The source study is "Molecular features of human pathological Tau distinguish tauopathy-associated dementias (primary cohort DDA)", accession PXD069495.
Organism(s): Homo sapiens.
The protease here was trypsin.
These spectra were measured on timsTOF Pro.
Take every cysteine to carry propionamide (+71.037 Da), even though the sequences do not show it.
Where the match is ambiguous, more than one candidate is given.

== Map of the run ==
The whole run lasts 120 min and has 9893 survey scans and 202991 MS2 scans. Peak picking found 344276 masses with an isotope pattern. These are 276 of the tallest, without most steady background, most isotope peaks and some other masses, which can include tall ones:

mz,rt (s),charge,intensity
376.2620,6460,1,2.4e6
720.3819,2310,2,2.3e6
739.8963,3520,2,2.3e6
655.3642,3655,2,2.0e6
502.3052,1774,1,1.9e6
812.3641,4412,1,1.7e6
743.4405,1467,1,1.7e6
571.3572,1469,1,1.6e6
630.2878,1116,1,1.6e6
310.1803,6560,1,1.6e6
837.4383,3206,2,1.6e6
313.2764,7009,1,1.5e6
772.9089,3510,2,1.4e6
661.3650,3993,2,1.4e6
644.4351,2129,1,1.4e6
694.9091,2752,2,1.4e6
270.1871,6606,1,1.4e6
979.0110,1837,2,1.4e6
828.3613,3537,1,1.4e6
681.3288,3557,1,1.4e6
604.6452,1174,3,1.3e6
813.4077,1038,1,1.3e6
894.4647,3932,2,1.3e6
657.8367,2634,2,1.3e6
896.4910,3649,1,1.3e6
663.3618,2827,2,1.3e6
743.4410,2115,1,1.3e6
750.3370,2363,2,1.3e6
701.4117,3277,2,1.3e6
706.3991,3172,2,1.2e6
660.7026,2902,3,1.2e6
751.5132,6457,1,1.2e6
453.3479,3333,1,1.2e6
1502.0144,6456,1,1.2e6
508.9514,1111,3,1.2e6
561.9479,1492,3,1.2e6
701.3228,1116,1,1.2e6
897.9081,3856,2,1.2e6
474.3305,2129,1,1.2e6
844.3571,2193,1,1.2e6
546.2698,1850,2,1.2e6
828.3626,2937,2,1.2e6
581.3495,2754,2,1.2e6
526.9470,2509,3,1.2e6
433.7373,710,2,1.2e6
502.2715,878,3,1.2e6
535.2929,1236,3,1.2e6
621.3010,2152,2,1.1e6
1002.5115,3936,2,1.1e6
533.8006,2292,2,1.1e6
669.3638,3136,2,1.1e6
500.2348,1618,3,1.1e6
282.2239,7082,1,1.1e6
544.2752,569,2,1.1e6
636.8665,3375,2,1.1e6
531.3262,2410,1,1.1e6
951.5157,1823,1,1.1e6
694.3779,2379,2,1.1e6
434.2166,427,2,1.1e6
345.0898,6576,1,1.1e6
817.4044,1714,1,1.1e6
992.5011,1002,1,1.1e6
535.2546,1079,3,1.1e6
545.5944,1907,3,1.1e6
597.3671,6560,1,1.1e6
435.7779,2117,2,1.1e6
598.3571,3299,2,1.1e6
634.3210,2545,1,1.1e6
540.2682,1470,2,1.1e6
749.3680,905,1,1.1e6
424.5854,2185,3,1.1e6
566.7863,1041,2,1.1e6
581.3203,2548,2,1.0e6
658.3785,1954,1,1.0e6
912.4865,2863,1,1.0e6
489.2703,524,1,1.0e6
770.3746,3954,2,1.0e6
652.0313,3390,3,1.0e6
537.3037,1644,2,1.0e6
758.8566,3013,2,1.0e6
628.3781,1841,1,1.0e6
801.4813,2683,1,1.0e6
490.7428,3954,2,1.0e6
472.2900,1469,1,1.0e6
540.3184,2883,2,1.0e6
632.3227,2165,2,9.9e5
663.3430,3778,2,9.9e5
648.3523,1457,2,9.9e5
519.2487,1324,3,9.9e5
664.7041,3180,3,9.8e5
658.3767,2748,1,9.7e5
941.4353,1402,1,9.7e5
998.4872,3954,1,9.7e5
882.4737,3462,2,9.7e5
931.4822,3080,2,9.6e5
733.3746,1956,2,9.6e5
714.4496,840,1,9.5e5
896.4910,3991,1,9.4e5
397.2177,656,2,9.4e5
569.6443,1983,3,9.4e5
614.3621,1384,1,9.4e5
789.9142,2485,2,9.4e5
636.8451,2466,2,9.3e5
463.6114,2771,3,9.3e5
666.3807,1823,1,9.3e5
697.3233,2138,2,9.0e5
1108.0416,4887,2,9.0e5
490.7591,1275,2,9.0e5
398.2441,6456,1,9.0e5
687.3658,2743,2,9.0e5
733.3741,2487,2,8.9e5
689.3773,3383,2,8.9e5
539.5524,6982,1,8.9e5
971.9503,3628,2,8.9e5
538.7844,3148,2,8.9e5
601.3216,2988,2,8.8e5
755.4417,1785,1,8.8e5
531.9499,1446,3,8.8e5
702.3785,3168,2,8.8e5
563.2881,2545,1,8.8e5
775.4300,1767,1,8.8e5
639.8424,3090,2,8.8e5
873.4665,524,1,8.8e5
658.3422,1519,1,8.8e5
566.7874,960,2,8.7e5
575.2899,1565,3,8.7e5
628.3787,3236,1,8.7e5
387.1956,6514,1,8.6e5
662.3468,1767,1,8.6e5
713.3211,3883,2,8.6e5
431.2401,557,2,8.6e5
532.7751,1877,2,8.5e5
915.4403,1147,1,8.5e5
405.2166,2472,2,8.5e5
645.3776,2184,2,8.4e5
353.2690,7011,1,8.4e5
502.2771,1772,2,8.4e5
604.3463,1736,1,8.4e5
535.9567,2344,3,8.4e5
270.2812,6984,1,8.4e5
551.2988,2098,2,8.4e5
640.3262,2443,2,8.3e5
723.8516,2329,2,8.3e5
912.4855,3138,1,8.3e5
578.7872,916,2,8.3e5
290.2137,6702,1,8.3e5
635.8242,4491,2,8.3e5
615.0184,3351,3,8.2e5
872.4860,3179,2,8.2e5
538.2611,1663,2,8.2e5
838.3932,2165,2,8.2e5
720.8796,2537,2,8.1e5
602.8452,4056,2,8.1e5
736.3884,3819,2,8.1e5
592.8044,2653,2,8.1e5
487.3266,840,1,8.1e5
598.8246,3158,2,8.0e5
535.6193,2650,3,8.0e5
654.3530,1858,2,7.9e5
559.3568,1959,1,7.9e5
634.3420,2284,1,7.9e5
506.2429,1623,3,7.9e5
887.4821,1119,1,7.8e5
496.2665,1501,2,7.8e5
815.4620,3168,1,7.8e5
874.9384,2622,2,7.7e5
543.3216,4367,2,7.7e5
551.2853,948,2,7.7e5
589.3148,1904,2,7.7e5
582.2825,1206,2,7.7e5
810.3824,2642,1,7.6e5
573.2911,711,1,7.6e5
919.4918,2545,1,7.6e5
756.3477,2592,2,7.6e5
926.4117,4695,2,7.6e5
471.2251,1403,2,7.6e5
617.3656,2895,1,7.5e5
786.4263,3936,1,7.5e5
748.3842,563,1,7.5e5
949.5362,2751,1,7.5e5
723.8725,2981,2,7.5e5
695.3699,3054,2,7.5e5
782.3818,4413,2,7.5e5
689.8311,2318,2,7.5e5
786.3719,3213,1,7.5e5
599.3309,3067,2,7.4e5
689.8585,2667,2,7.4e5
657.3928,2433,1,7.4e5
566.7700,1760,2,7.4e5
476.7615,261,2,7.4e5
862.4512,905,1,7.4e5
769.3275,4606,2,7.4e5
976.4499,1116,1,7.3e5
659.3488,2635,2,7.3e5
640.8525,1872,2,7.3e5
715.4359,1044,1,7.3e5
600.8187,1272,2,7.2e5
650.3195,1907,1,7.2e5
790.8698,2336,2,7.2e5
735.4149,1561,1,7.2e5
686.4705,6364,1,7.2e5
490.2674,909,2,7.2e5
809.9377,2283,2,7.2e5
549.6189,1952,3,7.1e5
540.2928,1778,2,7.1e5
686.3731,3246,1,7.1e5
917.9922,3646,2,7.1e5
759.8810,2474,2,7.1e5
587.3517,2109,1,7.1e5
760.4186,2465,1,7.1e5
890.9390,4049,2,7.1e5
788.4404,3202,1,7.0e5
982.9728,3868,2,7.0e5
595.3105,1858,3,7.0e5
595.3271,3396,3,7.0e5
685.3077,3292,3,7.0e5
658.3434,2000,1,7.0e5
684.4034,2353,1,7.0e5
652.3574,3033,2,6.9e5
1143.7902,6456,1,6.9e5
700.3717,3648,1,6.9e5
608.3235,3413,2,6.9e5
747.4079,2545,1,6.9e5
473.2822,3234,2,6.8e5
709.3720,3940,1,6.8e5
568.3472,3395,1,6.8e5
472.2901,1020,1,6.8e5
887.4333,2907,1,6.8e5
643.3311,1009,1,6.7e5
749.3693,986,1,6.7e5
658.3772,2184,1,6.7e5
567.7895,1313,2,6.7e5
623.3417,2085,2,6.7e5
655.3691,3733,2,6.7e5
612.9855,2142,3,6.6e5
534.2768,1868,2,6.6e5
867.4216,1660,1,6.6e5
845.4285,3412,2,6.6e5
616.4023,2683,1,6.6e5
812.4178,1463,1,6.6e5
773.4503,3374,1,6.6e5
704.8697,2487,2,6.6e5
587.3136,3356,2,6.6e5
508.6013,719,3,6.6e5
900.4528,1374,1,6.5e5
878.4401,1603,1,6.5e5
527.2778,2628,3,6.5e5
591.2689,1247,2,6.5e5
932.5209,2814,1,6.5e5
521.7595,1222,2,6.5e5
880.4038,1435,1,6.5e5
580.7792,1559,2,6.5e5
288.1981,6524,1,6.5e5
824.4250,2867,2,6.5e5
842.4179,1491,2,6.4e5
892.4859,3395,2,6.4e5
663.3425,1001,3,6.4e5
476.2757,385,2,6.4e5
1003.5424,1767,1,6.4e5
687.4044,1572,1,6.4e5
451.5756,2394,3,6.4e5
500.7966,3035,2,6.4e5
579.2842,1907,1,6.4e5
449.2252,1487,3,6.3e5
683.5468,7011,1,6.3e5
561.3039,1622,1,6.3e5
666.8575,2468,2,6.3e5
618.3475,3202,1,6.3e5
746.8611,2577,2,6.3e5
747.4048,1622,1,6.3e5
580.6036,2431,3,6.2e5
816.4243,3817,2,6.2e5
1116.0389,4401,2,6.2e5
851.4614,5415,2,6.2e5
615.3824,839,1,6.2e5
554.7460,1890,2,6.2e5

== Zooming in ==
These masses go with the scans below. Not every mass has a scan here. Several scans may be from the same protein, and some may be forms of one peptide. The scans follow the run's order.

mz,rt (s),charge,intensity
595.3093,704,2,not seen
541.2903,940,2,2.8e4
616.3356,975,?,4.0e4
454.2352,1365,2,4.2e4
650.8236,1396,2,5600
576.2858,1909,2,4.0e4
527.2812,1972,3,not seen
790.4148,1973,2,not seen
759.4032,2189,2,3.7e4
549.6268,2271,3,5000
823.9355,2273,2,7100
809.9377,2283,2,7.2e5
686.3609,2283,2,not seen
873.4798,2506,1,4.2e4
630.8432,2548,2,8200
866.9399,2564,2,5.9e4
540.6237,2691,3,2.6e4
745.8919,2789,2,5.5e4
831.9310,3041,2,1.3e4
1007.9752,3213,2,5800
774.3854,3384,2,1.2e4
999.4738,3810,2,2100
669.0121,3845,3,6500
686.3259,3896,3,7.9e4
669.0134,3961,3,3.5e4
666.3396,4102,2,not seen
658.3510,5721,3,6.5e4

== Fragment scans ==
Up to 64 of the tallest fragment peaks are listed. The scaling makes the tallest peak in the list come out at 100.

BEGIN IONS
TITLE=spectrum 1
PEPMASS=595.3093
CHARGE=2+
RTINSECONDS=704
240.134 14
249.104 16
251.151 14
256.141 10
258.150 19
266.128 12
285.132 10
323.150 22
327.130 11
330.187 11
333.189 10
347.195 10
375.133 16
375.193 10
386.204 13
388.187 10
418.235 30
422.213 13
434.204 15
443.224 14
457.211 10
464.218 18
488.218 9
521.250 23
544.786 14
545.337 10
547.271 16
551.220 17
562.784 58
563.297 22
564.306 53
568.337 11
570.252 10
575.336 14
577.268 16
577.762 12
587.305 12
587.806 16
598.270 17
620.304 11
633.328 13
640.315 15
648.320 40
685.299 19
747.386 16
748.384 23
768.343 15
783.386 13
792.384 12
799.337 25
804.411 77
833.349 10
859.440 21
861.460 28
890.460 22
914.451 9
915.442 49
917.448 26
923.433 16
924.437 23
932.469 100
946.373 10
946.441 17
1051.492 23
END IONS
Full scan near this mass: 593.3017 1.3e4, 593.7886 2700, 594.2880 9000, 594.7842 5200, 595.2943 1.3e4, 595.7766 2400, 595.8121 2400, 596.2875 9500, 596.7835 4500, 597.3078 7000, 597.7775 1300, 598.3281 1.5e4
Assignments: 347.195 -> y_3 +AEK | 418.235 -> y_4 +A | 547.271 -> y_5 +E | 648.320 -> y_6 +T | 747.386 -> y_7 +V | 804.411 -> y_8 +G | 932.469 -> y_9 +Q | 544.786 -> y_10++ +K(+27.99) | 258.150 -> b_2 +TK(+27.99) | 386.204 -> b_3 +Q | 443.224 -> b_4 +G | 422.213 -> b_8++ | 914.451 -> b_9 +A | 915.442 -> y_9-NH3 | 240.134 -> b_2-H2O
Proposed peptide: TK(+27.99)QGVTEAAEK
Posterior probability: 0.50
Could also be: (+27.99)-TKQGVTEAAEK (prob. 0.35)

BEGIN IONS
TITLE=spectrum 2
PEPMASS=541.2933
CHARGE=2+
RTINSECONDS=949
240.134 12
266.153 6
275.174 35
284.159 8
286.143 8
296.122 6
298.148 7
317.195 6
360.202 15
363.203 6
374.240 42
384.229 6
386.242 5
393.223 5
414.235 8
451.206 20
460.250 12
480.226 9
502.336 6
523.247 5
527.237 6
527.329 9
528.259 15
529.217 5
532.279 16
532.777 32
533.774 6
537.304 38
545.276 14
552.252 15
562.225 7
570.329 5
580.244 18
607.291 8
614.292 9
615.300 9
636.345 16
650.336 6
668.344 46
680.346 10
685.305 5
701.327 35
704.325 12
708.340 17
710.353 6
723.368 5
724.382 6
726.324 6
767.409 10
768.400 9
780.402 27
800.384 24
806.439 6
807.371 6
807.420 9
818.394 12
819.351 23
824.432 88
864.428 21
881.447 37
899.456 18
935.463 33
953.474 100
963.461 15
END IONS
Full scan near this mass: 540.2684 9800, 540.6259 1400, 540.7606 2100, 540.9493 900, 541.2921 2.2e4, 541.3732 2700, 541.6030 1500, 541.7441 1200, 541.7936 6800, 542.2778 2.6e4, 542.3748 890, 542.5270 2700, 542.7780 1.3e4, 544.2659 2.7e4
Assignments: 275.174 -> y_3 +GAK | 374.240 -> y_4 +V | 537.304 -> y_5 +Y | 668.344 -> y_6 +M | 767.409 -> y_7 +V | 824.432 -> y_8 +G | 953.474 -> y_9 +E | 414.235 -> b_4 | 545.276 -> b_5 +M | 708.340 -> b_6 +Y | 864.428 -> b_8 +VG | 935.463 -> b_9 +A | 240.134 -> b_2-H2O | 386.242 -> a_4 | 680.346 -> a_6 | 532.777 -> p-NH3++
Proposed peptide: KEGVMYVGAK
Posterior probability: 0.99
Could also be: none

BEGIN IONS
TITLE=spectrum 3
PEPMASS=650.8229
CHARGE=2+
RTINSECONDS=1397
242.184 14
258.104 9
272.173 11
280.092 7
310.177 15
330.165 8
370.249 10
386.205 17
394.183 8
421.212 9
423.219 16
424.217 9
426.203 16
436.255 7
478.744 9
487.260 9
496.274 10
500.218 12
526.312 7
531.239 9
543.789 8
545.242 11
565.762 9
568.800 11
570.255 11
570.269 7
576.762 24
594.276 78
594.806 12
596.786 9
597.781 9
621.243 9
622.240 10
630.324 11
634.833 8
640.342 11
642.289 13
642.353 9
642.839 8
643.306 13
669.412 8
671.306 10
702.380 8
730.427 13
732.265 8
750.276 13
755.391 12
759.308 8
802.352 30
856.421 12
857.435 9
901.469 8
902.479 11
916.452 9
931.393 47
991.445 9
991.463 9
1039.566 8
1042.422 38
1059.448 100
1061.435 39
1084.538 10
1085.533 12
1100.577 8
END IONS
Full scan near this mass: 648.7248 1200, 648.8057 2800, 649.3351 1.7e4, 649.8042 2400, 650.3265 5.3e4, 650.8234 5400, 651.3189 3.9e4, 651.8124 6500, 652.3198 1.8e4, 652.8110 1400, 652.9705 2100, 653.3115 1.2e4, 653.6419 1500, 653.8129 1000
Assignments: 310.177 -> y_2 +YK | 570.255 -> y_4 +ME | 671.306 -> y_5 +T | 802.352 -> y_6 +M | 931.393 -> y_7 +E | 1059.448 -> y_8 +Q | 594.276 -> y_9++ +K | 242.184 -> b_2 +IK | 370.249 -> b_3 +Q | 630.324 -> b_5 +EM | 991.463 -> b_8 +TME | 421.212 -> y_3-H2O | 1042.422 -> y_8-NH3 | 386.205 -> internal KQE
Proposed peptide: IKQEMTMEYK
Posterior probability: 0.99
Could also be: none

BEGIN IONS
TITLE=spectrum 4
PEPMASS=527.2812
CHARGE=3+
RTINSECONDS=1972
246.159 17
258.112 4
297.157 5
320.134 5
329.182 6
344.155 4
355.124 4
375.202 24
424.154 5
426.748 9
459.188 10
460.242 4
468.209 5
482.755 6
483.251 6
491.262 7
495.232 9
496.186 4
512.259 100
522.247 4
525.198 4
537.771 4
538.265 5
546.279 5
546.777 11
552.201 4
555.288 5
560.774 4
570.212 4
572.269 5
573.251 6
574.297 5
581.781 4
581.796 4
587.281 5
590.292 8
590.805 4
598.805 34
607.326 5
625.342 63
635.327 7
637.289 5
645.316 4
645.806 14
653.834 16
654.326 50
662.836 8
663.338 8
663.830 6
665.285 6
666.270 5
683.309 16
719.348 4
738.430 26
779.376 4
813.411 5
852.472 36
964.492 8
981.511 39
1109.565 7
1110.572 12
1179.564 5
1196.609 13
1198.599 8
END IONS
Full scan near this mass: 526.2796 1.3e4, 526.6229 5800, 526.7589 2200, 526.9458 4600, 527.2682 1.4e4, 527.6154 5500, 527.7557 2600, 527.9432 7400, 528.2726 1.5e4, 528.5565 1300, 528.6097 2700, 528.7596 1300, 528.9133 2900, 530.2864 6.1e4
Assignments: 246.159 -> y_2 +AR | 375.202 -> y_3 +E | 512.259 -> y_4 +H | 625.342 -> y_5 +I | 738.430 -> y_6 +L | 852.472 -> y_7 +N | 981.511 -> y_8 +E | 491.262 -> y_8++ | 1109.565 -> y_9 +Q | 555.288 -> y_9++ | 1196.609 -> y_10 +S | 598.805 -> y_10++ | 662.836 -> y_11++ +Q | 495.232 -> y_4-NH3 | 607.326 -> y_5-H2O | 964.492 -> y_8-NH3 | 482.755 -> y_8-NH3++ | 546.279 -> y_9-H2O++ | 546.777 -> y_9-NH3++ | 1179.564 -> y_10-NH3 | 590.292 -> y_10-NH3++ | 653.834 -> y_11-H2O++ | 654.326 -> y_11-NH3++ | 258.112 -> internal QE | 329.182 -> internal LQS | 344.155 -> internal QSQ | 459.188 -> internal SQEN | 663.338 -> y_11++ M+1
Proposed peptide: AALQSQENLIHEAR
Posterior probability: 0.99
Could also be: none

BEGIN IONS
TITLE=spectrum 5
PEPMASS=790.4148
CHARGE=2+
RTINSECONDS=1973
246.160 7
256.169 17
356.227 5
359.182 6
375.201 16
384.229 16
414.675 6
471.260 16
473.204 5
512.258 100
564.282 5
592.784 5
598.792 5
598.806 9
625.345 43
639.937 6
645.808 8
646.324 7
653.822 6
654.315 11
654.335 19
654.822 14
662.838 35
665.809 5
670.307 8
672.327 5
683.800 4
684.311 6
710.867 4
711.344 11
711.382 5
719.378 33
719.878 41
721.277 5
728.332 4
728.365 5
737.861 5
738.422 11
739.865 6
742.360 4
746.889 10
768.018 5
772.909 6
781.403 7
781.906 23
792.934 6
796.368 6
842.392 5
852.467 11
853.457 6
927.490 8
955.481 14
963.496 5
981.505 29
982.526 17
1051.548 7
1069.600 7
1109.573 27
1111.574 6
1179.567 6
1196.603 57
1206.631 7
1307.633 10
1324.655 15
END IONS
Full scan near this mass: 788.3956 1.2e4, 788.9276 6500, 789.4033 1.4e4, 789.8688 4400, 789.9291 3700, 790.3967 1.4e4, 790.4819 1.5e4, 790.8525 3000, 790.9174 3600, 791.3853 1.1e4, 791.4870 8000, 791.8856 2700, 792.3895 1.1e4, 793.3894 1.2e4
The same neutral mass as scan 4, in a different charge state and at about the same time. Shared peaks include scan 4's y_5, y_6, y_7, y_8, y_9, y_10, y_10++ and y_11++.
Assignments: 246.160 -> y_2 +AR | 375.201 -> y_3 +E | 512.258 -> y_4 +H | 625.345 -> y_5 +I | 738.422 -> y_6 +L | 852.467 -> y_7 +N | 981.505 -> y_8 +E | 1109.573 -> y_9 +Q | 1196.603 -> y_10 +S | 598.806 -> y_10++ | 1324.655 -> y_11 +Q | 662.838 -> y_11++ | 719.378 -> y_12++ +L | 256.169 -> b_3 +AAL | 384.229 -> b_4 +Q | 471.260 -> b_5 +S | 728.365 -> b_7 +QE | 842.392 -> b_8 +N | 955.481 -> b_9 +L | 963.496 -> y_8-H2O | 1179.567 -> y_10-NH3 | 1307.633 -> y_11-NH3 | 653.822 -> y_11-H2O++ | 654.315 -> y_11-NH3++ | 710.867 -> y_12-NH3++ | 711.344 -> b_7-NH3 | 1051.548 -> b_10-NH3 | 927.490 -> a_9 | 781.403 -> p-H2O++ | 781.906 -> p-NH3++ | 473.204 -> internal QSQE | 654.822 -> y_11-NH3++ M+1 | 719.878 -> y_12++ M+1
Proposed peptide: AALQSQENLIHEAR
Posterior probability: 0.99
Could also be: none

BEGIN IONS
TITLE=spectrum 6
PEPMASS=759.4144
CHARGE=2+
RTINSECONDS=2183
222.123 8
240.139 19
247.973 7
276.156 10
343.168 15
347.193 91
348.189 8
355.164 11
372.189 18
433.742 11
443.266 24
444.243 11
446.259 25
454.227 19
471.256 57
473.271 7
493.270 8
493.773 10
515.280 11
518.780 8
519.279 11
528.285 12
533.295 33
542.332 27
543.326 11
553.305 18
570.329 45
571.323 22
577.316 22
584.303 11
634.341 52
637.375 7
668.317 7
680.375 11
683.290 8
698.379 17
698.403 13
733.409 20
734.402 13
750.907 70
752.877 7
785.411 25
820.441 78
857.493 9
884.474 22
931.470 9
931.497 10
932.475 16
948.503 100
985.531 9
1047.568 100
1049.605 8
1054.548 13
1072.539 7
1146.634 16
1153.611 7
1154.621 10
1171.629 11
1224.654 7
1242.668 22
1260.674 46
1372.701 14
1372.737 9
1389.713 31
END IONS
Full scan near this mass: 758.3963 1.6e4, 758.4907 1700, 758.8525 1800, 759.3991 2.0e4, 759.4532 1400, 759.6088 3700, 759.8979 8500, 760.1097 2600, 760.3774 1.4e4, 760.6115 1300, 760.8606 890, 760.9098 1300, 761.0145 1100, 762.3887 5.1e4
Assignments: 276.156 -> y_2 +EK | 347.193 -> y_3 +A | 446.259 -> y_4 +V | 533.295 -> y_5 +S | 634.341 -> y_6 +T | 733.409 -> y_7 +V | 820.441 -> y_8 +S | 948.503 -> y_9 +Q | 1047.568 -> y_10 +V | 1146.634 -> y_11 +V | 1260.674 -> y_12 +N | 1389.713 -> y_13 +E | 372.189 -> b_3 +KEN | 471.256 -> b_4 +V | 570.329 -> b_5 +V | 698.379 -> b_6 +Q | 785.411 -> b_7 +S | 884.474 -> b_8 +V | 985.531 -> b_9 +T | 493.270 -> b_9++ | 1171.629 -> b_11 +SV | 1242.668 -> b_12 +A | 515.280 -> y_5-H2O | 931.470 -> y_9-NH3 | 1372.701 -> y_13-NH3 | 355.164 -> b_3-NH3 | 454.227 -> b_4-NH3 | 553.305 -> b_5-NH3 | 680.375 -> b_6-H2O | 433.742 -> b_8-H2O++ | 1054.548 -> b_10-H2O | 1153.611 -> b_11-H2O | 577.316 -> b_11-H2O++ | 1224.654 -> b_12-H2O | 542.332 -> a_5 | 750.907 -> p-NH3++ | 493.773 -> b_9++ M+1 | 1154.621 -> b_11-H2O M+1
Proposed peptide: KENVVQSVTSVAEK
Posterior probability: 0.99
Could also be: none

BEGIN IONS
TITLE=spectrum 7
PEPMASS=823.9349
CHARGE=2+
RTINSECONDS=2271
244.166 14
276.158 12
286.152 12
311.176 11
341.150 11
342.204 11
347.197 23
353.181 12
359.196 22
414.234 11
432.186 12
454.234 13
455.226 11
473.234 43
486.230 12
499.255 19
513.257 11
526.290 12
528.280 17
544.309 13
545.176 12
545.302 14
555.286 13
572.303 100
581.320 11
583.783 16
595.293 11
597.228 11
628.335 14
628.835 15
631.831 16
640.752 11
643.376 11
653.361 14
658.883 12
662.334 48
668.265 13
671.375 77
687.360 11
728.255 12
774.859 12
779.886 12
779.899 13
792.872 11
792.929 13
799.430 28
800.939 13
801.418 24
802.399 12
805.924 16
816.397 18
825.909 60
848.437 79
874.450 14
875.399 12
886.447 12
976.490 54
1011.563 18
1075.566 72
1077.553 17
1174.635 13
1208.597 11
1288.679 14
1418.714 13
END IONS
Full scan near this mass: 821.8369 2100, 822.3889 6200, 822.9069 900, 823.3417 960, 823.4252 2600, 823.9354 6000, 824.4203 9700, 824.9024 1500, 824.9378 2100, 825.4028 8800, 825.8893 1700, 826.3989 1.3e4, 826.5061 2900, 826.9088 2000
Compared with scan 6, the neutral mass is about 129.04 Da heavier. The peaks in common include that scan's y_2 and y_3. Moved by the same mass: scan 6's y_5 to 662.334 (y_6 here).
Assignments: 276.158 -> y_2 +EK | 347.197 -> y_3 +A | 662.334 -> y_6 +TS(+27.99)V | 848.437 -> y_8 +SV | 976.490 -> y_9 +Q | 1075.566 -> y_10 +V | 1174.635 -> y_11 +V | 1288.679 -> y_12 +N | 359.196 -> b_3 +TKE | 473.234 -> b_4 +N | 572.303 -> b_5 +V | 671.375 -> b_6 +V | 799.430 -> b_7 +Q | 886.447 -> b_8 +S | 455.226 -> b_4-H2O | 555.286 -> b_5-NH3 | 653.361 -> b_6-H2O | 544.309 -> a_5 | 643.376 -> a_6 | 414.234 -> internal VVQS
Proposed peptide: TKENVVQSVTS(+27.99)VAEK
Posterior probability: 0.65
Could also be: TKENVVQSVT(+27.99)SVAEK (prob. 0.25)

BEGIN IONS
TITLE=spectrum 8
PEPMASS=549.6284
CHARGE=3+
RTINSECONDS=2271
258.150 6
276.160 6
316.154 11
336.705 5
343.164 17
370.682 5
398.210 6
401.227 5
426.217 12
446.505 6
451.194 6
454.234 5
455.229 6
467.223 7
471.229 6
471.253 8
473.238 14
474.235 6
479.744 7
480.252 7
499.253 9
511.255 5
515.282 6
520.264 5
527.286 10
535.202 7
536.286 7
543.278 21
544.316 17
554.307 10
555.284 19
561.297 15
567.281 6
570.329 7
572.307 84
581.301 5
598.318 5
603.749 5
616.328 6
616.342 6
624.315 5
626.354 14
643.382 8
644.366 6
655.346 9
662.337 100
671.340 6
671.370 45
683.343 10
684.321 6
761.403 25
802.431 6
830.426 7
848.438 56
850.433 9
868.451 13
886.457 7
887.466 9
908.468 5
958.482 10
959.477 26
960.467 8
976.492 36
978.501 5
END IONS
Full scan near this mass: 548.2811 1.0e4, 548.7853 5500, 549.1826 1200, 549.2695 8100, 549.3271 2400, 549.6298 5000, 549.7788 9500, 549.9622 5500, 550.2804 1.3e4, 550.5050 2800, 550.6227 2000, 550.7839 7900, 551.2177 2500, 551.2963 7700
Assignments: 276.160 -> y_2 +EK | 561.297 -> y_5 +S(+27.99)VA | 662.337 -> y_6 +T | 761.403 -> y_7 +V | 848.438 -> y_8 +S | 976.492 -> y_9 +Q | 473.238 -> b_4 | 572.307 -> b_5 +V | 671.370 -> b_6 +V | 886.457 -> b_8 +QS | 258.150 -> y_2-H2O | 543.278 -> y_5-H2O | 830.426 -> y_8-H2O | 958.482 -> y_9-H2O | 959.477 -> y_9-NH3 | 479.744 -> y_9-H2O++ | 455.229 -> b_4-H2O | 555.284 -> b_5-NH3 | 868.451 -> b_8-H2O | 643.382 -> a_6 | 343.164 -> internal ENV
Proposed peptide: TKENVVQSVTS(+27.99)VAEK
Posterior probability: 0.85
Could also be: something unlisted (prob. 0.15)

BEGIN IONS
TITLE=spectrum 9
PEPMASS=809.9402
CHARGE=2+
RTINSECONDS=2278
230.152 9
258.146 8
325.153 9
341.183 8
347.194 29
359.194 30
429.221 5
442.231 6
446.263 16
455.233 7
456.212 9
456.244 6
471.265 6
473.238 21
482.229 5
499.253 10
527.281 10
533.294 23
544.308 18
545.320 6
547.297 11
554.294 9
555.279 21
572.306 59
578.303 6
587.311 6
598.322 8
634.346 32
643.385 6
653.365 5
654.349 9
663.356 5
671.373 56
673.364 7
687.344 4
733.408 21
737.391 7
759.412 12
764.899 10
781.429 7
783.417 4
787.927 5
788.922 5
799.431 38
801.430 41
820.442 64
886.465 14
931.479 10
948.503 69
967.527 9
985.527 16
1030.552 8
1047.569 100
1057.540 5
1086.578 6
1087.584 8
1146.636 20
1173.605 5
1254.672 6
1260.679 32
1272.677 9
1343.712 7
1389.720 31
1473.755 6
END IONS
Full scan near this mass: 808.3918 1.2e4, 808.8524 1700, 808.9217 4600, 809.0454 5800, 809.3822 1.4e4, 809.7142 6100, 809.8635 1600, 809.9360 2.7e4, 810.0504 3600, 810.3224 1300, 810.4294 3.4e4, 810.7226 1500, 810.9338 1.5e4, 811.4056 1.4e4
Relative to scan 8, this peptide measures about 28.00 Da lighter. Recurring here: that scan's b_4, b_5, b_6 and b_8. Moved by the same mass: that scan's y_5 to 533.294, y_6 to 634.346, y_7 to 733.408, y_8 to 820.442, y_9 to 948.503.
Assignments: 347.194 -> y_3 +AEK | 446.263 -> y_4 +V | 533.294 -> y_5 +S | 634.346 -> y_6 +T | 733.408 -> y_7 +V | 820.442 -> y_8 +S | 948.503 -> y_9 +Q | 1047.569 -> y_10 +V | 1146.636 -> y_11 +V | 1260.679 -> y_12 +N | 1389.720 -> y_13 +E | 759.412 -> y_14++ +K | 230.152 -> b_2 +TK | 359.194 -> b_3 +E | 473.238 -> b_4 +N | 572.306 -> b_5 +V | 671.373 -> b_6 +V | 799.431 -> b_7 +Q | 886.465 -> b_8 +S | 985.527 -> b_9 +V | 1086.578 -> b_10 +T | 1173.605 -> b_11 +S | 587.311 -> b_11++ | 1272.677 -> b_12 +V | 1343.712 -> b_13 +A | 258.146 -> y_2-H2O | 931.479 -> y_9-NH3 | 1030.552 -> y_10-NH3 | 341.183 -> b_3-H2O | 455.233 -> b_4-H2O | 456.212 -> b_4-NH3 | 554.294 -> b_5-H2O | 555.279 -> b_5-NH3 | 653.365 -> b_6-H2O | 654.349 -> b_6-NH3 | 781.429 -> b_7-H2O | 967.527 -> b_9-H2O | 578.303 -> b_11-H2O++ | 1254.672 -> b_12-H2O | 663.356 -> b_13-H2O++ | 544.308 -> a_5 | 801.430 -> p-NH3++ | 442.231 -> internal ENVV | 1087.584 -> b_10 M+1
Proposed peptide: TKENVVQSVTSVAEK
Posterior probability: 0.99
Could also be: none

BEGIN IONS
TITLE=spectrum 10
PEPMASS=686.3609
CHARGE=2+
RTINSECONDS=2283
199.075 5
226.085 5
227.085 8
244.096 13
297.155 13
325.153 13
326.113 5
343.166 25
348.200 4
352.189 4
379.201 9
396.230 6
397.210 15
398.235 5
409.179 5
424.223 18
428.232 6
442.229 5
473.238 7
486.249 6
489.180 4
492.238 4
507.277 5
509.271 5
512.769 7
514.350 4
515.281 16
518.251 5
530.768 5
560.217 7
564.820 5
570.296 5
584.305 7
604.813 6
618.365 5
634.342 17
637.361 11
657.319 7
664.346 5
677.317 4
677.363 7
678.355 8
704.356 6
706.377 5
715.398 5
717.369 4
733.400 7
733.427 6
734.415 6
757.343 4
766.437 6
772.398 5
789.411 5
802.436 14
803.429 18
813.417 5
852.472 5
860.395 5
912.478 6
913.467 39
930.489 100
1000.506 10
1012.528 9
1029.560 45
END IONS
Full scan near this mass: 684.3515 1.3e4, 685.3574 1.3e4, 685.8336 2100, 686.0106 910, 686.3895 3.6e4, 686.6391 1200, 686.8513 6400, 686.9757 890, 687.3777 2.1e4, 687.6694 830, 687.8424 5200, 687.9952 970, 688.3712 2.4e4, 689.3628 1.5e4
Assignments: 634.342 -> y_6 | 733.400 -> y_7 +V | 802.436 -> y_8 +S(-18.01) | 930.489 -> y_9 +Q | 1029.560 -> y_10 +V | 515.281 -> y_10++ | 564.820 -> y_11++ +V | 244.096 -> b_2 +EN | 343.166 -> b_3 +V | 442.229 -> b_4 +V | 570.296 -> b_5 +Q | 715.398 -> y_7-H2O | 912.478 -> y_9-H2O | 913.467 -> y_9-NH3 | 1012.528 -> y_10-NH3 | 226.085 -> b_2-H2O | 325.153 -> b_3-H2O | 424.223 -> b_4-H2O | 677.363 -> p-H2O++ | 297.155 -> internal VQS(-18.01)
Proposed peptide: ENVVQS(-18.01)VTSVAEK
Posterior probability: 0.40
Could also be: ENVVQSVTS(-18.01)VAEK (prob. 0.25); ENVVQSVTSVAE(-18.01)K (prob. 0.20); something unlisted (prob. 0.15)

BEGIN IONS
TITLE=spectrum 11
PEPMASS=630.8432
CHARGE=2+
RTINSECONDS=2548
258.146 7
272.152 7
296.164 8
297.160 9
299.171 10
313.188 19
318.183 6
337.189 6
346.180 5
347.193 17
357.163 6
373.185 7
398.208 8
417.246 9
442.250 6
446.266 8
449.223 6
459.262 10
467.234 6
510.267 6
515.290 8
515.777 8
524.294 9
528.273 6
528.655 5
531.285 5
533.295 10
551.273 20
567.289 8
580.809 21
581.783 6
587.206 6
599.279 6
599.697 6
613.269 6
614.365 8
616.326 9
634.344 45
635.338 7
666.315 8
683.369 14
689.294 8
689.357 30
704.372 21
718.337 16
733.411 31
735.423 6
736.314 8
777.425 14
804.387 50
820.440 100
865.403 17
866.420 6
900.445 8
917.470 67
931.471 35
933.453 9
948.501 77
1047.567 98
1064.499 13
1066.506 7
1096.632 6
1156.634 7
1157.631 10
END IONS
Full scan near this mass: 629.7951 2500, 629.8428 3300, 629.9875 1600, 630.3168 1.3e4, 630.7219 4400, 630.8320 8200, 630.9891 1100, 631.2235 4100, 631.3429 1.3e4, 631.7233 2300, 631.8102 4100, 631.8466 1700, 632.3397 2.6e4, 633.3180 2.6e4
Compared with scan 6, the neutral mass is about 257.14 Da lighter. Recurring here: that scan's y_3, y_4, y_5, y_6, y_7, y_8, y_9 and y_10. Shifted by that mass: scan 6's b_5 to 313.188 (b_3 here), b_7 to 528.273 (b_5 here).
Assignments: 347.193 -> y_3 +AEK | 446.266 -> y_4 +V | 533.295 -> y_5 +S | 634.344 -> y_6 +T | 733.411 -> y_7 +V | 820.440 -> y_8 +S | 948.501 -> y_9 +Q | 1047.567 -> y_10 +V | 524.294 -> y_10++ | 313.188 -> b_3 +NVV | 528.273 -> b_5 +QS | 258.146 -> y_2-H2O | 515.290 -> y_5-H2O | 616.326 -> y_6-H2O | 931.471 -> y_9-NH3 | 515.777 -> y_10-NH3++ | 296.164 -> b_3-NH3 | 510.267 -> b_5-H2O
Proposed peptide: NVVQSVTSVAEK
Posterior probability: 0.99
Could also be: none

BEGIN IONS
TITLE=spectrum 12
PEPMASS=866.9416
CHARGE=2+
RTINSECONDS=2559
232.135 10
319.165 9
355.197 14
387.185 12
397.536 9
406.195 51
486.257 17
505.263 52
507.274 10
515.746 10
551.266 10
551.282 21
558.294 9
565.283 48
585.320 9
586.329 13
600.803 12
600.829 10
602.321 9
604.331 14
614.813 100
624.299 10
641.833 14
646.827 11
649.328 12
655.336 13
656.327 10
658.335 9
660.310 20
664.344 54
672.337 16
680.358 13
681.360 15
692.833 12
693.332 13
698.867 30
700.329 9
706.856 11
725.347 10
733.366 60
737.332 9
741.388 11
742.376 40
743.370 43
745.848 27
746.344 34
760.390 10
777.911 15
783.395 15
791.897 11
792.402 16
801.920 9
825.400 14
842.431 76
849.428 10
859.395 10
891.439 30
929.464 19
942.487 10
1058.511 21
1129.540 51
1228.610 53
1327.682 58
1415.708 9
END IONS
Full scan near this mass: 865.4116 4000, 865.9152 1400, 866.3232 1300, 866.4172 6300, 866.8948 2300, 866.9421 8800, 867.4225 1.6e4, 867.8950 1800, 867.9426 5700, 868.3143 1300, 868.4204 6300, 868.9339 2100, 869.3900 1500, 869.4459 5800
Assignments: 319.165 -> y_3 +SVN | 406.195 -> y_4 +S | 505.263 -> y_5 +V | 604.331 -> y_6 +V | 891.439 -> y_9 +SEA | 558.294 -> b_5 | 672.337 -> b_6 +N | 743.370 -> b_7 +A | 842.431 -> b_8 +V | 929.464 -> b_9 +S | 1058.511 -> b_10 +E | 1129.540 -> b_11 +A | 565.283 -> b_11++ | 1228.610 -> b_12 +V | 614.813 -> b_12++ | 1327.682 -> b_13 +V | 664.344 -> b_13++ | 586.329 -> y_6-H2O | 658.335 -> y_7-NH3 | 725.347 -> b_7-H2O | 825.400 -> b_8-NH3 | 655.336 -> b_13-H2O++ | 698.867 -> b_14-H2O++ | 742.376 -> b_15-H2O++ | 791.897 -> b_16-H2O++ | 792.402 -> b_16-NH3++ | 387.185 -> internal AVSE
Proposed peptide: TKEQANAVSEAVVSSVN
Posterior probability: 0.99
Could also be: none

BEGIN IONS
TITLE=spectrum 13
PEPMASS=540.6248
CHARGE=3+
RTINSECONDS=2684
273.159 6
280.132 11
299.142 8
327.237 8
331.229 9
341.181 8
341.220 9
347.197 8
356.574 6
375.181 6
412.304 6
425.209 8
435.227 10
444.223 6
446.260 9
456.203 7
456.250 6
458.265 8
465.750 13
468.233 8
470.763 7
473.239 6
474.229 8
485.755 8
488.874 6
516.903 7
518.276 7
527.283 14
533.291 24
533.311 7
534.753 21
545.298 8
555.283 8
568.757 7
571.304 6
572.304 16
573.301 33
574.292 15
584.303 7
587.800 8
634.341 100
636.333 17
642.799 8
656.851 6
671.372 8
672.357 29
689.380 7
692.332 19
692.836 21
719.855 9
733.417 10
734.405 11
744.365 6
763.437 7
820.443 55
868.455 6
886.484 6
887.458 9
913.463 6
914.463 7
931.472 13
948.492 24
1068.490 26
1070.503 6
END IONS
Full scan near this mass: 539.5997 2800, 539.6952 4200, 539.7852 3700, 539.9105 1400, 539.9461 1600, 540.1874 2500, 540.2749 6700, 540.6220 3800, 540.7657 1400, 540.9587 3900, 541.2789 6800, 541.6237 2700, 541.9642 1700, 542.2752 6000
Assignments: 347.197 -> y_3 +AEK | 446.260 -> y_4 +V | 533.291 -> y_5 +S | 634.341 -> y_6 +T | 733.417 -> y_7 +V | 820.443 -> y_8 +S | 948.492 -> y_9 +Q | 473.239 -> b_4 | 572.304 -> b_5 +V | 671.372 -> b_6 +V | 672.357 -> b_13++ | 931.472 -> y_9-NH3 | 465.750 -> y_9-H2O++ | 341.181 -> b_3-H2O | 456.203 -> b_4-NH3 | 555.283 -> b_5-NH3 | 868.455 -> b_8-H2O | 435.227 -> b_8-NH3++
Proposed peptide: TKENVVQSVTSVAEK via the M+1 peak
Posterior probability: 0.60
Could also be: TKEN(+0.98)VVQSVTSVAEK (prob. 0.10); TKENVVQ(+0.98)SVTSVAEK (prob. 0.10); something unlisted (prob. 0.20)

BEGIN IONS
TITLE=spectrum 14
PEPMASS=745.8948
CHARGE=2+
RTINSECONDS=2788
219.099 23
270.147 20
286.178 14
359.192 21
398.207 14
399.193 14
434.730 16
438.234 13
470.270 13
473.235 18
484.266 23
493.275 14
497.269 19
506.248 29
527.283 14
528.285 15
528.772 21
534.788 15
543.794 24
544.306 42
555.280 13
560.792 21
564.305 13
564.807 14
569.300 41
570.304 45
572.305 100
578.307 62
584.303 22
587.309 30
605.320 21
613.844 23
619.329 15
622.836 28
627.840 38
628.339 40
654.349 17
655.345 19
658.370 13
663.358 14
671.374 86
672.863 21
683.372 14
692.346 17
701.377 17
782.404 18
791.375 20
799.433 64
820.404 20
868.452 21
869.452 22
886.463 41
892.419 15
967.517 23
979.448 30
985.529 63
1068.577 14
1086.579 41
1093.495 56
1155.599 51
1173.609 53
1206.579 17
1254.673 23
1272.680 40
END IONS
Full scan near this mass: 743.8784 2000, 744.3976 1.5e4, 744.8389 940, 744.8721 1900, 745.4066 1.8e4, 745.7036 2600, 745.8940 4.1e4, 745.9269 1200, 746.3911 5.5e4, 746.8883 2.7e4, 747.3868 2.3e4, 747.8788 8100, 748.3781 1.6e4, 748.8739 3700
Relative to scan 9, the neutral mass is about 128.09 Da lighter. The peaks in common include that scan's b_6, b_7, b_8, b_9, b_10, b_11, b_11++ and b_12. Moved by the same mass: scan 9's y_3 to 219.099 (y_2 here), y_6 to 506.248 (y_5 here), y_7 to 605.320 (y_6 here), y_8 to 692.346 (y_7 here), y_9 to 820.404 (y_8 here).
Assignments: 219.099 -> y_2 +AE | 506.248 -> y_5 +TSV | 605.320 -> y_6 +V | 692.346 -> y_7 +S | 820.404 -> y_8 +Q | 359.192 -> b_3 +TKE | 473.235 -> b_4 +N | 572.305 -> b_5 +V | 671.374 -> b_6 +V | 799.433 -> b_7 +Q | 886.463 -> b_8 +S | 985.529 -> b_9 +V | 493.275 -> b_9++ | 1086.579 -> b_10 +T | 543.794 -> b_10++ | 1173.609 -> b_11 +S | 587.309 -> b_11++ | 1272.680 -> b_12 +V | 555.280 -> b_5-NH3 | 654.349 -> b_6-NH3 | 782.404 -> b_7-NH3 | 868.452 -> b_8-H2O | 434.730 -> b_8-H2O++ | 967.517 -> b_9-H2O | 484.266 -> b_9-H2O++ | 1068.577 -> b_10-H2O | 534.788 -> b_10-H2O++ | 1155.599 -> b_11-H2O | 578.307 -> b_11-H2O++ | 1254.673 -> b_12-H2O | 627.840 -> b_12-H2O++ | 663.358 -> b_13-H2O++ | 544.306 -> a_5 | 628.339 -> b_12-H2O++ M+1 | 869.452 -> b_8-H2O M+1
Proposed peptide: TKENVVQSVTSVAE
Posterior probability: 0.99
Could also be: none

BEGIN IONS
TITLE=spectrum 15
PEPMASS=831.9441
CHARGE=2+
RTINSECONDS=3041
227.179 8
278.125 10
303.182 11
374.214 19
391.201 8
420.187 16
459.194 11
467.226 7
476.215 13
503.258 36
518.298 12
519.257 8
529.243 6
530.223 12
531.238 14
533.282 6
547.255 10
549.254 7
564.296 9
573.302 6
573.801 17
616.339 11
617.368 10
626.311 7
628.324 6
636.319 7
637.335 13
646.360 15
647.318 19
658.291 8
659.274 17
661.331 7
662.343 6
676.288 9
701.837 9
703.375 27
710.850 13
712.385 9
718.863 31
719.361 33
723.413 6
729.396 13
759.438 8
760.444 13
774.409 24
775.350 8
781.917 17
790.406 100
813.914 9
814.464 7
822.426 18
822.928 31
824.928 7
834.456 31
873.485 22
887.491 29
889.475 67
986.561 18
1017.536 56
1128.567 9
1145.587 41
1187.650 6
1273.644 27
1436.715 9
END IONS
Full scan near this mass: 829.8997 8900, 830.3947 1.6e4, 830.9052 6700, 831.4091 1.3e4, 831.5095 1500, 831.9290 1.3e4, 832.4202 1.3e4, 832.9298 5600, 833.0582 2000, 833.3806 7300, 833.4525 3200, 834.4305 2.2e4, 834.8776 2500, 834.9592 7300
Assignments: 303.182 -> y_2 +QR | 374.214 -> y_3 +A | 503.258 -> y_4 +E | 616.339 -> y_5 +L | 703.375 -> y_6 +S | 790.406 -> y_7 +S | 889.475 -> y_8 +V | 1017.536 -> y_9 +Q | 1145.587 -> y_10 +Q | 573.302 -> y_10++ | 1273.644 -> y_11 +Q | 637.335 -> y_11++ | 1436.715 -> y_12 +Y | 718.863 -> y_12++ | 227.179 -> b_2 +LI | 518.298 -> b_4 +YQ | 646.360 -> b_5 +Q | 774.409 -> b_6 +Q | 873.485 -> b_7 +V | 1128.567 -> y_10-NH3 | 564.296 -> y_10-H2O++ | 628.324 -> y_11-H2O++ | 822.928 -> p-H2O++ | 420.187 -> internal YQQ | 719.361 -> y_12++ M+1
Proposed peptide: LIYQQQVSSLEAQR
Posterior probability: 0.99
Could also be: none

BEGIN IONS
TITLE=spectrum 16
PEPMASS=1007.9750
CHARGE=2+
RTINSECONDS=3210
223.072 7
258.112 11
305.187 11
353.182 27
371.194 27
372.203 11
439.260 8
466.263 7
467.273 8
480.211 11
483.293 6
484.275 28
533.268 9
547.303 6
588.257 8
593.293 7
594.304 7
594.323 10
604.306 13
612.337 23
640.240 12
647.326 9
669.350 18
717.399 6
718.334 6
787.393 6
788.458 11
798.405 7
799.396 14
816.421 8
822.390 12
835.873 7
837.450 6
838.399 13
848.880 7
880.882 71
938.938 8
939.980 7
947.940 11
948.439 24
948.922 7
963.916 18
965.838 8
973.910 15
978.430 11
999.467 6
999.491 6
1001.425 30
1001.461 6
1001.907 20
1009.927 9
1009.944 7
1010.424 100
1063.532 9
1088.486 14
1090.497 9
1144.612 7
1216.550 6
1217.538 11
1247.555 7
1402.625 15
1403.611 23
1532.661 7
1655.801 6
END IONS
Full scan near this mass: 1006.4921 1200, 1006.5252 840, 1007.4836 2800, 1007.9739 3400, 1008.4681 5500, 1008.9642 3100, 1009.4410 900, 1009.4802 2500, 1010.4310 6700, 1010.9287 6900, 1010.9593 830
Assignments: 480.211 -> y_4 | 593.293 -> y_5 +L | 838.399 -> y_8 +SSA | 1001.461 -> y_9 +Y | 1088.486 -> y_10 +S | 1216.550 -> y_11 +Q | 1402.625 -> y_13 +GE | 822.390 -> y_15++ +LQ | 258.112 -> b_2 +EQ | 371.194 -> b_3 +I | 484.275 -> b_4 +L | 612.337 -> b_5 +Q | 669.350 -> b_6 +G | 798.405 -> b_7 +E | 353.182 -> b_3-H2O | 466.263 -> b_4-H2O | 594.323 -> b_5-H2O | 483.293 -> internal QILQ
Proposed peptide: EQILQGEQSYSSALEGM(+15.99)K via the M+1 peak
Posterior probability: 0.75
Could also be: EQILQGEQ(+0.98)SYSSALEGM(+15.99)K (prob. 0.10)

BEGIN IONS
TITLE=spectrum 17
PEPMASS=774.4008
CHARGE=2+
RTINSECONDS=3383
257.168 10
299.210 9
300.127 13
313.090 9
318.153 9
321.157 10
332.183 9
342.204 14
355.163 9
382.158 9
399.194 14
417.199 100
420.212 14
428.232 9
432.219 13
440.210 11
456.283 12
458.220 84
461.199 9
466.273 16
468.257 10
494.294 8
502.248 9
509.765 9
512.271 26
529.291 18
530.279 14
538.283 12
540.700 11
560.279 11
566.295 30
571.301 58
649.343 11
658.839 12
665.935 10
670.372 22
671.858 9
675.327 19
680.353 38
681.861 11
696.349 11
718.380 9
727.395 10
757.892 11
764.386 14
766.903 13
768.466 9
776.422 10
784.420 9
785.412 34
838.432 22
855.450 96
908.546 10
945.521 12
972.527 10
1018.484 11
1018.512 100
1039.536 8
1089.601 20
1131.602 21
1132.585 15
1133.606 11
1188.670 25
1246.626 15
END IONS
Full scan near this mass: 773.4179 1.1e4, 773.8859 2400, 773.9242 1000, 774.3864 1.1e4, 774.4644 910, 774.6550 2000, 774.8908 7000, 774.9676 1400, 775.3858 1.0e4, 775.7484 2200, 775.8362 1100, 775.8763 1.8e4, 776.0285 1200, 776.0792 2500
Assignments: 321.157 -> y_2 +CK | 458.220 -> y_3 +H | 571.301 -> y_4 +I | 670.372 -> y_5 +V | 784.420 -> y_6 +N | 855.450 -> y_7 +A | 428.232 -> y_7++ | 1018.512 -> y_8 +Y | 509.765 -> y_8++ | 1131.602 -> y_9 +L | 566.295 -> y_9++ | 1246.626 -> y_10 +D | 680.353 -> y_11++ +L | 417.199 -> b_4 | 530.279 -> b_5 +L | 764.386 -> b_7 +YA | 440.210 -> y_3-H2O | 838.432 -> y_7-NH3 | 671.858 -> y_11-NH3++ | 399.194 -> b_4-H2O | 512.271 -> b_5-H2O | 675.327 -> b_6-H2O | 342.204 -> internal LDL
Proposed peptide: TSLDLYANVIHCK
Posterior probability: 0.99
Could also be: none

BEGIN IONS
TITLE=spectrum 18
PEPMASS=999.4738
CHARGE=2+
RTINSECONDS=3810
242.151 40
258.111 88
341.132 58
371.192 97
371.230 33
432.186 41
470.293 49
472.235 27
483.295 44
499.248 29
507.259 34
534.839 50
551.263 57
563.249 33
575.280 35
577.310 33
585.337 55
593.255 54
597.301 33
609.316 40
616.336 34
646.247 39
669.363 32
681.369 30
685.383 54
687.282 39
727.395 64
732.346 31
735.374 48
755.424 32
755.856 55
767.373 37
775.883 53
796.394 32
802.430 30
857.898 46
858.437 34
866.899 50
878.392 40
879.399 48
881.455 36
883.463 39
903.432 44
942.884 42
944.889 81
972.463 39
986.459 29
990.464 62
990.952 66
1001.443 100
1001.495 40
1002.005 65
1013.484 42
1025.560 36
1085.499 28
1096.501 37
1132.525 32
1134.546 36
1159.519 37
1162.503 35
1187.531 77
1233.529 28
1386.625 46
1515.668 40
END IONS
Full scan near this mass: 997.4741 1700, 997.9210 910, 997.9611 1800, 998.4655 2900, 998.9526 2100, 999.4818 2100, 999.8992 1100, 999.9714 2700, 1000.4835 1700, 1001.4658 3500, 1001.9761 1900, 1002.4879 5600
Assignments: 577.310 -> y_5 | 735.374 -> y_7 +SA | 1386.625 -> y_13 | 258.111 -> b_2 +EQ | 371.192 -> b_3 +I | 669.363 -> b_6 +LQG | 1013.484 -> b_9 +EQS | 1159.519 -> b_10-NH3 | 990.464 -> p-H2O++ | 990.952 -> p-NH3++
Proposed peptide: EQILQGEQSYSSALEGMK
Posterior probability: 0.90
Could also be: none

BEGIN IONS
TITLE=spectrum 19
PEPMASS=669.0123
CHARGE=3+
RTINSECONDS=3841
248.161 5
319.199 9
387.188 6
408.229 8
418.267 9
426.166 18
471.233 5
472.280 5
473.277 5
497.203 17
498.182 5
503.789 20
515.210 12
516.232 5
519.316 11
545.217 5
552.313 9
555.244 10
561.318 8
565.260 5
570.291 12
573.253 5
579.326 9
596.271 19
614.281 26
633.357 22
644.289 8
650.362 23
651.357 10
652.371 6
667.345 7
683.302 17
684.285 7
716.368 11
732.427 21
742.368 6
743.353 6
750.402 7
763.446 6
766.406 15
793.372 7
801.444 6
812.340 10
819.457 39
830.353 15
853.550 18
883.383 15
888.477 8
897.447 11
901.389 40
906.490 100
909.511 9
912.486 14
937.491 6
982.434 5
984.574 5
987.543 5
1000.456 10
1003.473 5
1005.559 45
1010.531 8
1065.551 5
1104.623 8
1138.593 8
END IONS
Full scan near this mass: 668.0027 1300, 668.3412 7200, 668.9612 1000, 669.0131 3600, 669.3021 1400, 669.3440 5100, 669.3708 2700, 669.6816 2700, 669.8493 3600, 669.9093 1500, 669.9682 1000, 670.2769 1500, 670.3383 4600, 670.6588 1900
Assignments: 248.161 -> y_2 +TK | 319.199 -> y_3 +A | 418.267 -> y_4 +V | 519.316 -> y_5 +T | 633.357 -> y_6 +N | 732.427 -> y_7 +V | 819.457 -> y_8 +S | 906.490 -> y_9 +S | 1005.559 -> y_10 +V | 1104.623 -> y_11 +V | 515.210 -> b_5 | 614.281 -> b_6 +V | 830.353 -> b_8 +SE | 901.389 -> b_9 +A | 1000.456 -> b_10 +V | 801.444 -> y_8-H2O | 888.477 -> y_9-H2O | 987.543 -> y_10-H2O | 579.326 -> y_12-H2O++ | 426.166 -> b_4-H2O | 497.203 -> b_5-H2O | 498.182 -> b_5-NH3 | 596.271 -> b_6-H2O | 683.302 -> b_7-H2O | 684.285 -> b_7-NH3 | 812.340 -> b_8-H2O | 883.383 -> b_9-H2O | 387.188 -> internal AVSE
Proposed peptide: EQAN(+0.98)AVSEAVVSSVNTVATK
Posterior probability: 0.55
Could also be: EQ(+0.98)ANAVSEAVVSSVNTVATK (prob. 0.40)

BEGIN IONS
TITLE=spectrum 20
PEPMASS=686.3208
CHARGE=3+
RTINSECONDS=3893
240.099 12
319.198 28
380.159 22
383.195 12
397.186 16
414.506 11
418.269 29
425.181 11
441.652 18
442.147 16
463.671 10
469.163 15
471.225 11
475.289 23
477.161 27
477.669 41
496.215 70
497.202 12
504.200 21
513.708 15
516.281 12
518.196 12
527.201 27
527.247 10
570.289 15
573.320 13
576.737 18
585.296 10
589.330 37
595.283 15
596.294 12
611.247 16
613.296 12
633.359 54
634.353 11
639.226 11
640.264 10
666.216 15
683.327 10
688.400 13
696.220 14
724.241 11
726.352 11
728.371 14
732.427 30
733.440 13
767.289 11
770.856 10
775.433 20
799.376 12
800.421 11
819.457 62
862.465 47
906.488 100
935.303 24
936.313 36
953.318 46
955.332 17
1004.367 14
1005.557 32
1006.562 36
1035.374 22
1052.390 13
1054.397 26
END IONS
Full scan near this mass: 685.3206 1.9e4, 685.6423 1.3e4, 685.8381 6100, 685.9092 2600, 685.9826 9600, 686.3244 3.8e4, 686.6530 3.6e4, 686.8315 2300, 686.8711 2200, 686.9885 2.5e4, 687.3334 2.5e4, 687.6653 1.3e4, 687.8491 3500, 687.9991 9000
Assignments: 319.198 -> y_3 +ATK | 418.269 -> y_4 +V | 633.359 -> y_6 +NT | 732.427 -> y_7 +V | 819.457 -> y_8 +S | 906.488 -> y_9 +S | 1005.557 -> y_10 +V | 953.318 -> b_9 | 1052.390 -> b_10 +V | 935.303 -> b_9-H2O | 1006.562 -> y_10 M+1
Proposed peptide: EQANAVSEAVVSSVNTVATK with an iron(III) ion in place of three protons (+52.911 Da) (unlocalised)
Posterior probability: 0.40
Could also be: something unlisted (prob. 0.60)

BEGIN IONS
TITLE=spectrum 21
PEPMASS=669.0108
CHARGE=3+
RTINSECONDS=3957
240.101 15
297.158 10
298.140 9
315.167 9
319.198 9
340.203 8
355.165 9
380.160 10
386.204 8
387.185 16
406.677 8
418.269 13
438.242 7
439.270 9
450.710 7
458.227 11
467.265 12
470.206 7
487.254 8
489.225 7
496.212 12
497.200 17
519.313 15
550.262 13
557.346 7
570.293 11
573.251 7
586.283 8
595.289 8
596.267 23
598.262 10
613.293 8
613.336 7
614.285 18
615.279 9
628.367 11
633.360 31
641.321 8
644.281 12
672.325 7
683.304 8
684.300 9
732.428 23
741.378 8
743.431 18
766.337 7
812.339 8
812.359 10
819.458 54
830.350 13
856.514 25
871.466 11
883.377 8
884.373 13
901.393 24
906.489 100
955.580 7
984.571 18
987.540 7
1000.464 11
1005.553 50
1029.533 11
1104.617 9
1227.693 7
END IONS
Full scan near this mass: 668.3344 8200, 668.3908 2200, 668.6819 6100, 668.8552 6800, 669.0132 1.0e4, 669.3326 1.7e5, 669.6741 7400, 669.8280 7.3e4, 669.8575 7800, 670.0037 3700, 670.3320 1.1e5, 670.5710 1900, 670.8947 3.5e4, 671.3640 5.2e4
Assignments: 319.198 -> y_3 +ATK | 418.269 -> y_4 +V | 519.313 -> y_5 +T | 633.360 -> y_6 +N | 732.428 -> y_7 +V | 819.458 -> y_8 +S | 906.489 -> y_9 +S | 1005.553 -> y_10 +V | 1104.617 -> y_11 +V | 614.285 -> b_6 | 830.350 -> b_8 +SE | 901.393 -> b_9 +A | 1000.464 -> b_10 +V | 987.540 -> y_10-H2O | 240.101 -> b_2-H2O | 497.200 -> b_5-H2O | 596.267 -> b_6-H2O | 683.304 -> b_7-H2O | 812.339 -> b_8-H2O | 883.377 -> b_9-H2O | 884.373 -> b_9-NH3 | 586.283 -> a_6 | 297.158 -> internal VNT-H2O | 315.167 -> internal VNT | 386.204 -> internal NTVA
Proposed peptide: EQAN(+0.98)AVSEAVVSSVNTVATK
Posterior probability: 0.75
Could also be: something unlisted (prob. 0.25)

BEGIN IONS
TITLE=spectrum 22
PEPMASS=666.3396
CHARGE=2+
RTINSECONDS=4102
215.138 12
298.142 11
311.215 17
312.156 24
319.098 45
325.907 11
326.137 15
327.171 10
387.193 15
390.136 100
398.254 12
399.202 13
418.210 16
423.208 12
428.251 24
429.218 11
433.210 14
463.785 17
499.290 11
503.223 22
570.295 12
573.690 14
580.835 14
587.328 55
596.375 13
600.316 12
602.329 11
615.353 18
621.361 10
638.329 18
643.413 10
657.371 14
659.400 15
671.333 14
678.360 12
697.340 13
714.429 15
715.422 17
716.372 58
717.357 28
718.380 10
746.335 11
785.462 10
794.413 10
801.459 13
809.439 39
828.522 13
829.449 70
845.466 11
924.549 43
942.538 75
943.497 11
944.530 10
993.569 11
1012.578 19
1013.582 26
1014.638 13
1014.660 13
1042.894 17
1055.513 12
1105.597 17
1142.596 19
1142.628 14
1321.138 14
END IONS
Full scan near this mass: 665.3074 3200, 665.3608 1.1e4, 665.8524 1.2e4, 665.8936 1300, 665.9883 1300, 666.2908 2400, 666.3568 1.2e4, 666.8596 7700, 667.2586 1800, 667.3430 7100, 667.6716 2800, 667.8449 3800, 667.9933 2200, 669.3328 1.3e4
Assignments: 587.328 -> y_5 | 716.372 -> y_6 +E | 829.449 -> y_7 +L | 942.538 -> y_8 +L | 1013.582 -> y_9 +A | 1142.628 -> y_10 +E | 319.098 -> b_2 +(+42.01)-M(+15.99)E | 390.136 -> b_3 +A | 503.223 -> b_4 +L | 570.295 -> y_5-NH3 | 924.549 -> y_8-H2O | 326.137 -> b_3-CH4SO
Proposed peptide: (+42.01)-M(+15.99)EALLEGIQNR
Posterior probability: 0.99
Could also be: none

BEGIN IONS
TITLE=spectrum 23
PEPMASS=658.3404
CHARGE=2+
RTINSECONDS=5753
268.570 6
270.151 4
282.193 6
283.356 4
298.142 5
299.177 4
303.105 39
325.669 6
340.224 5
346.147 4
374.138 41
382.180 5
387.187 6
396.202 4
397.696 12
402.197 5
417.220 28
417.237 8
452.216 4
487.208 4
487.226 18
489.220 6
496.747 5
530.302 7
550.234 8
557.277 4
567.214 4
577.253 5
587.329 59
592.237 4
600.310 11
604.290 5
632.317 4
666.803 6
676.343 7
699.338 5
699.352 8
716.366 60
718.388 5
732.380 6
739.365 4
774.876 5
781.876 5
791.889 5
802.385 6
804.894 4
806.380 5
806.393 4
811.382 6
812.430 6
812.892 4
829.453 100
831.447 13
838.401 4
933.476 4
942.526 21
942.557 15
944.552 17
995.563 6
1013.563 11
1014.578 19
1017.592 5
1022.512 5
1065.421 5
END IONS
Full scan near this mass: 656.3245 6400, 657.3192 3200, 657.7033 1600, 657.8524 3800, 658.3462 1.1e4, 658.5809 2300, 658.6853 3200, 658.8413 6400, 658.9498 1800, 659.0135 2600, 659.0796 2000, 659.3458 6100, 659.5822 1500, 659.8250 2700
Against scan 22, the neutral mass is about 16.00 Da lighter. Recurring here: that scan's y_5, y_6, y_7, y_8 and y_9. Moved by the same mass: that scan's b_2 to 303.105, b_3 to 374.138, b_4 to 487.226.
Assignments: 417.220 -> y_3 +QNR | 530.302 -> y_4 +I | 587.329 -> y_5 +G | 716.366 -> y_6 +E | 829.453 -> y_7 +L | 942.526 -> y_8 +L | 1013.563 -> y_9 +A | 303.105 -> b_2 +(+42.01)-ME | 374.138 -> b_3 +A | 487.226 -> b_4 +L | 600.310 -> b_5 +L | 699.338 -> y_6-NH3 | 812.430 -> y_7-NH3 | 995.563 -> y_9-H2O | 346.147 -> a_3
Proposed peptide: (+42.01)-MEALLEGIQNR
Posterior probability: 0.99
Could also be: none

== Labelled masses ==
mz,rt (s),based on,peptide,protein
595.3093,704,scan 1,TK(+27.99)QGVTEAAEK (site uncertain),SNCG (or a close relative)
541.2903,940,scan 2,KEGVMYVGAK,SNCG
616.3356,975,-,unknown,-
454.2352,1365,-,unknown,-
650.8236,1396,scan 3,IKQEMTMEYK,CEP63
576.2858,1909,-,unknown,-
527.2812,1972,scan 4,AALQSQENLIHEAR,CEP63
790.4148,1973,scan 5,AALQSQENLIHEAR,CEP63
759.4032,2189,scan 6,KENVVQSVTSVAEK,SNCG
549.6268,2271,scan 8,TKENVVQSVTS(+27.99)VAEK,SNCG
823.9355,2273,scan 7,TKENVVQSVTS(+27.99)VAEK (site uncertain),SNCG
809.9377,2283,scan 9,TKENVVQSVTSVAEK,SNCG
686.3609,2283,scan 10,ENVVQS(-18.01)VTSVAEK (only a guess),"SNCG, if the peptide is right"
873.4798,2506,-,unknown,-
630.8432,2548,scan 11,NVVQSVTSVAEK,SNCG
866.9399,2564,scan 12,TKEQANAVSEAVVSSVN,SNCG
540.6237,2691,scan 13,TKENVVQSVTSVAEK via the M+1 peak (uncertain),"SNCG, if the peptide is right"
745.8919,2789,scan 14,TKENVVQSVTSVAE,SNCG
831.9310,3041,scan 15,LIYQQQVSSLEAQR,CEP63
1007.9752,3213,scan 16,EQILQGEQSYSSALEGM(+15.99)K via the M+1 peak (uncertain),CEP63
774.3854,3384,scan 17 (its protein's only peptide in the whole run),TSLDLYANVIHCK,IDH3G (rests on one peptide)
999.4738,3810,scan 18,EQILQGEQSYSSALEGMK,CEP63
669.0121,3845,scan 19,EQAN(+0.98)AVSEAVVSSVNTVATK (site uncertain),SNCG
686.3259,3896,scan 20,"EQANAVSEAVVSSVNTVATK, carrying an iron(III) ion in place of three protons (+52.911 Da) at an undetermined site (only a guess)","SNCG, if the peptide is right"
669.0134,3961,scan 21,EQAN(+0.98)AVSEAVVSSVNTVATK (uncertain),"SNCG, if the peptide is right"
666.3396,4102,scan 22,(+42.01)-M(+15.99)EALLEGIQNR,CEP63
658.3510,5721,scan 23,(+42.01)-MEALLEGIQNR,CEP63

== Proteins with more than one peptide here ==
- Scans 1, 2, 6, 7, 8, 9, 11, 12, 14 and 19: 8 peptides of Gamma-synuclein (SNCG, O76070). These scans cover residues 22-32 and 34-80 of its 127 residues. 1 of the peptides could also come from a close relative. Scans 10, 13, 20 and 21 may belong here too.
- Scans 3, 4, 5, 15, 16, 18, 22 and 23: 5 peptides of Centrosomal protein of 63 kDa (CEP63, Q96MT8). These scans cover residues 1-11, 88-97, 161-174, 274-287 and 397-414 of its 703 residues.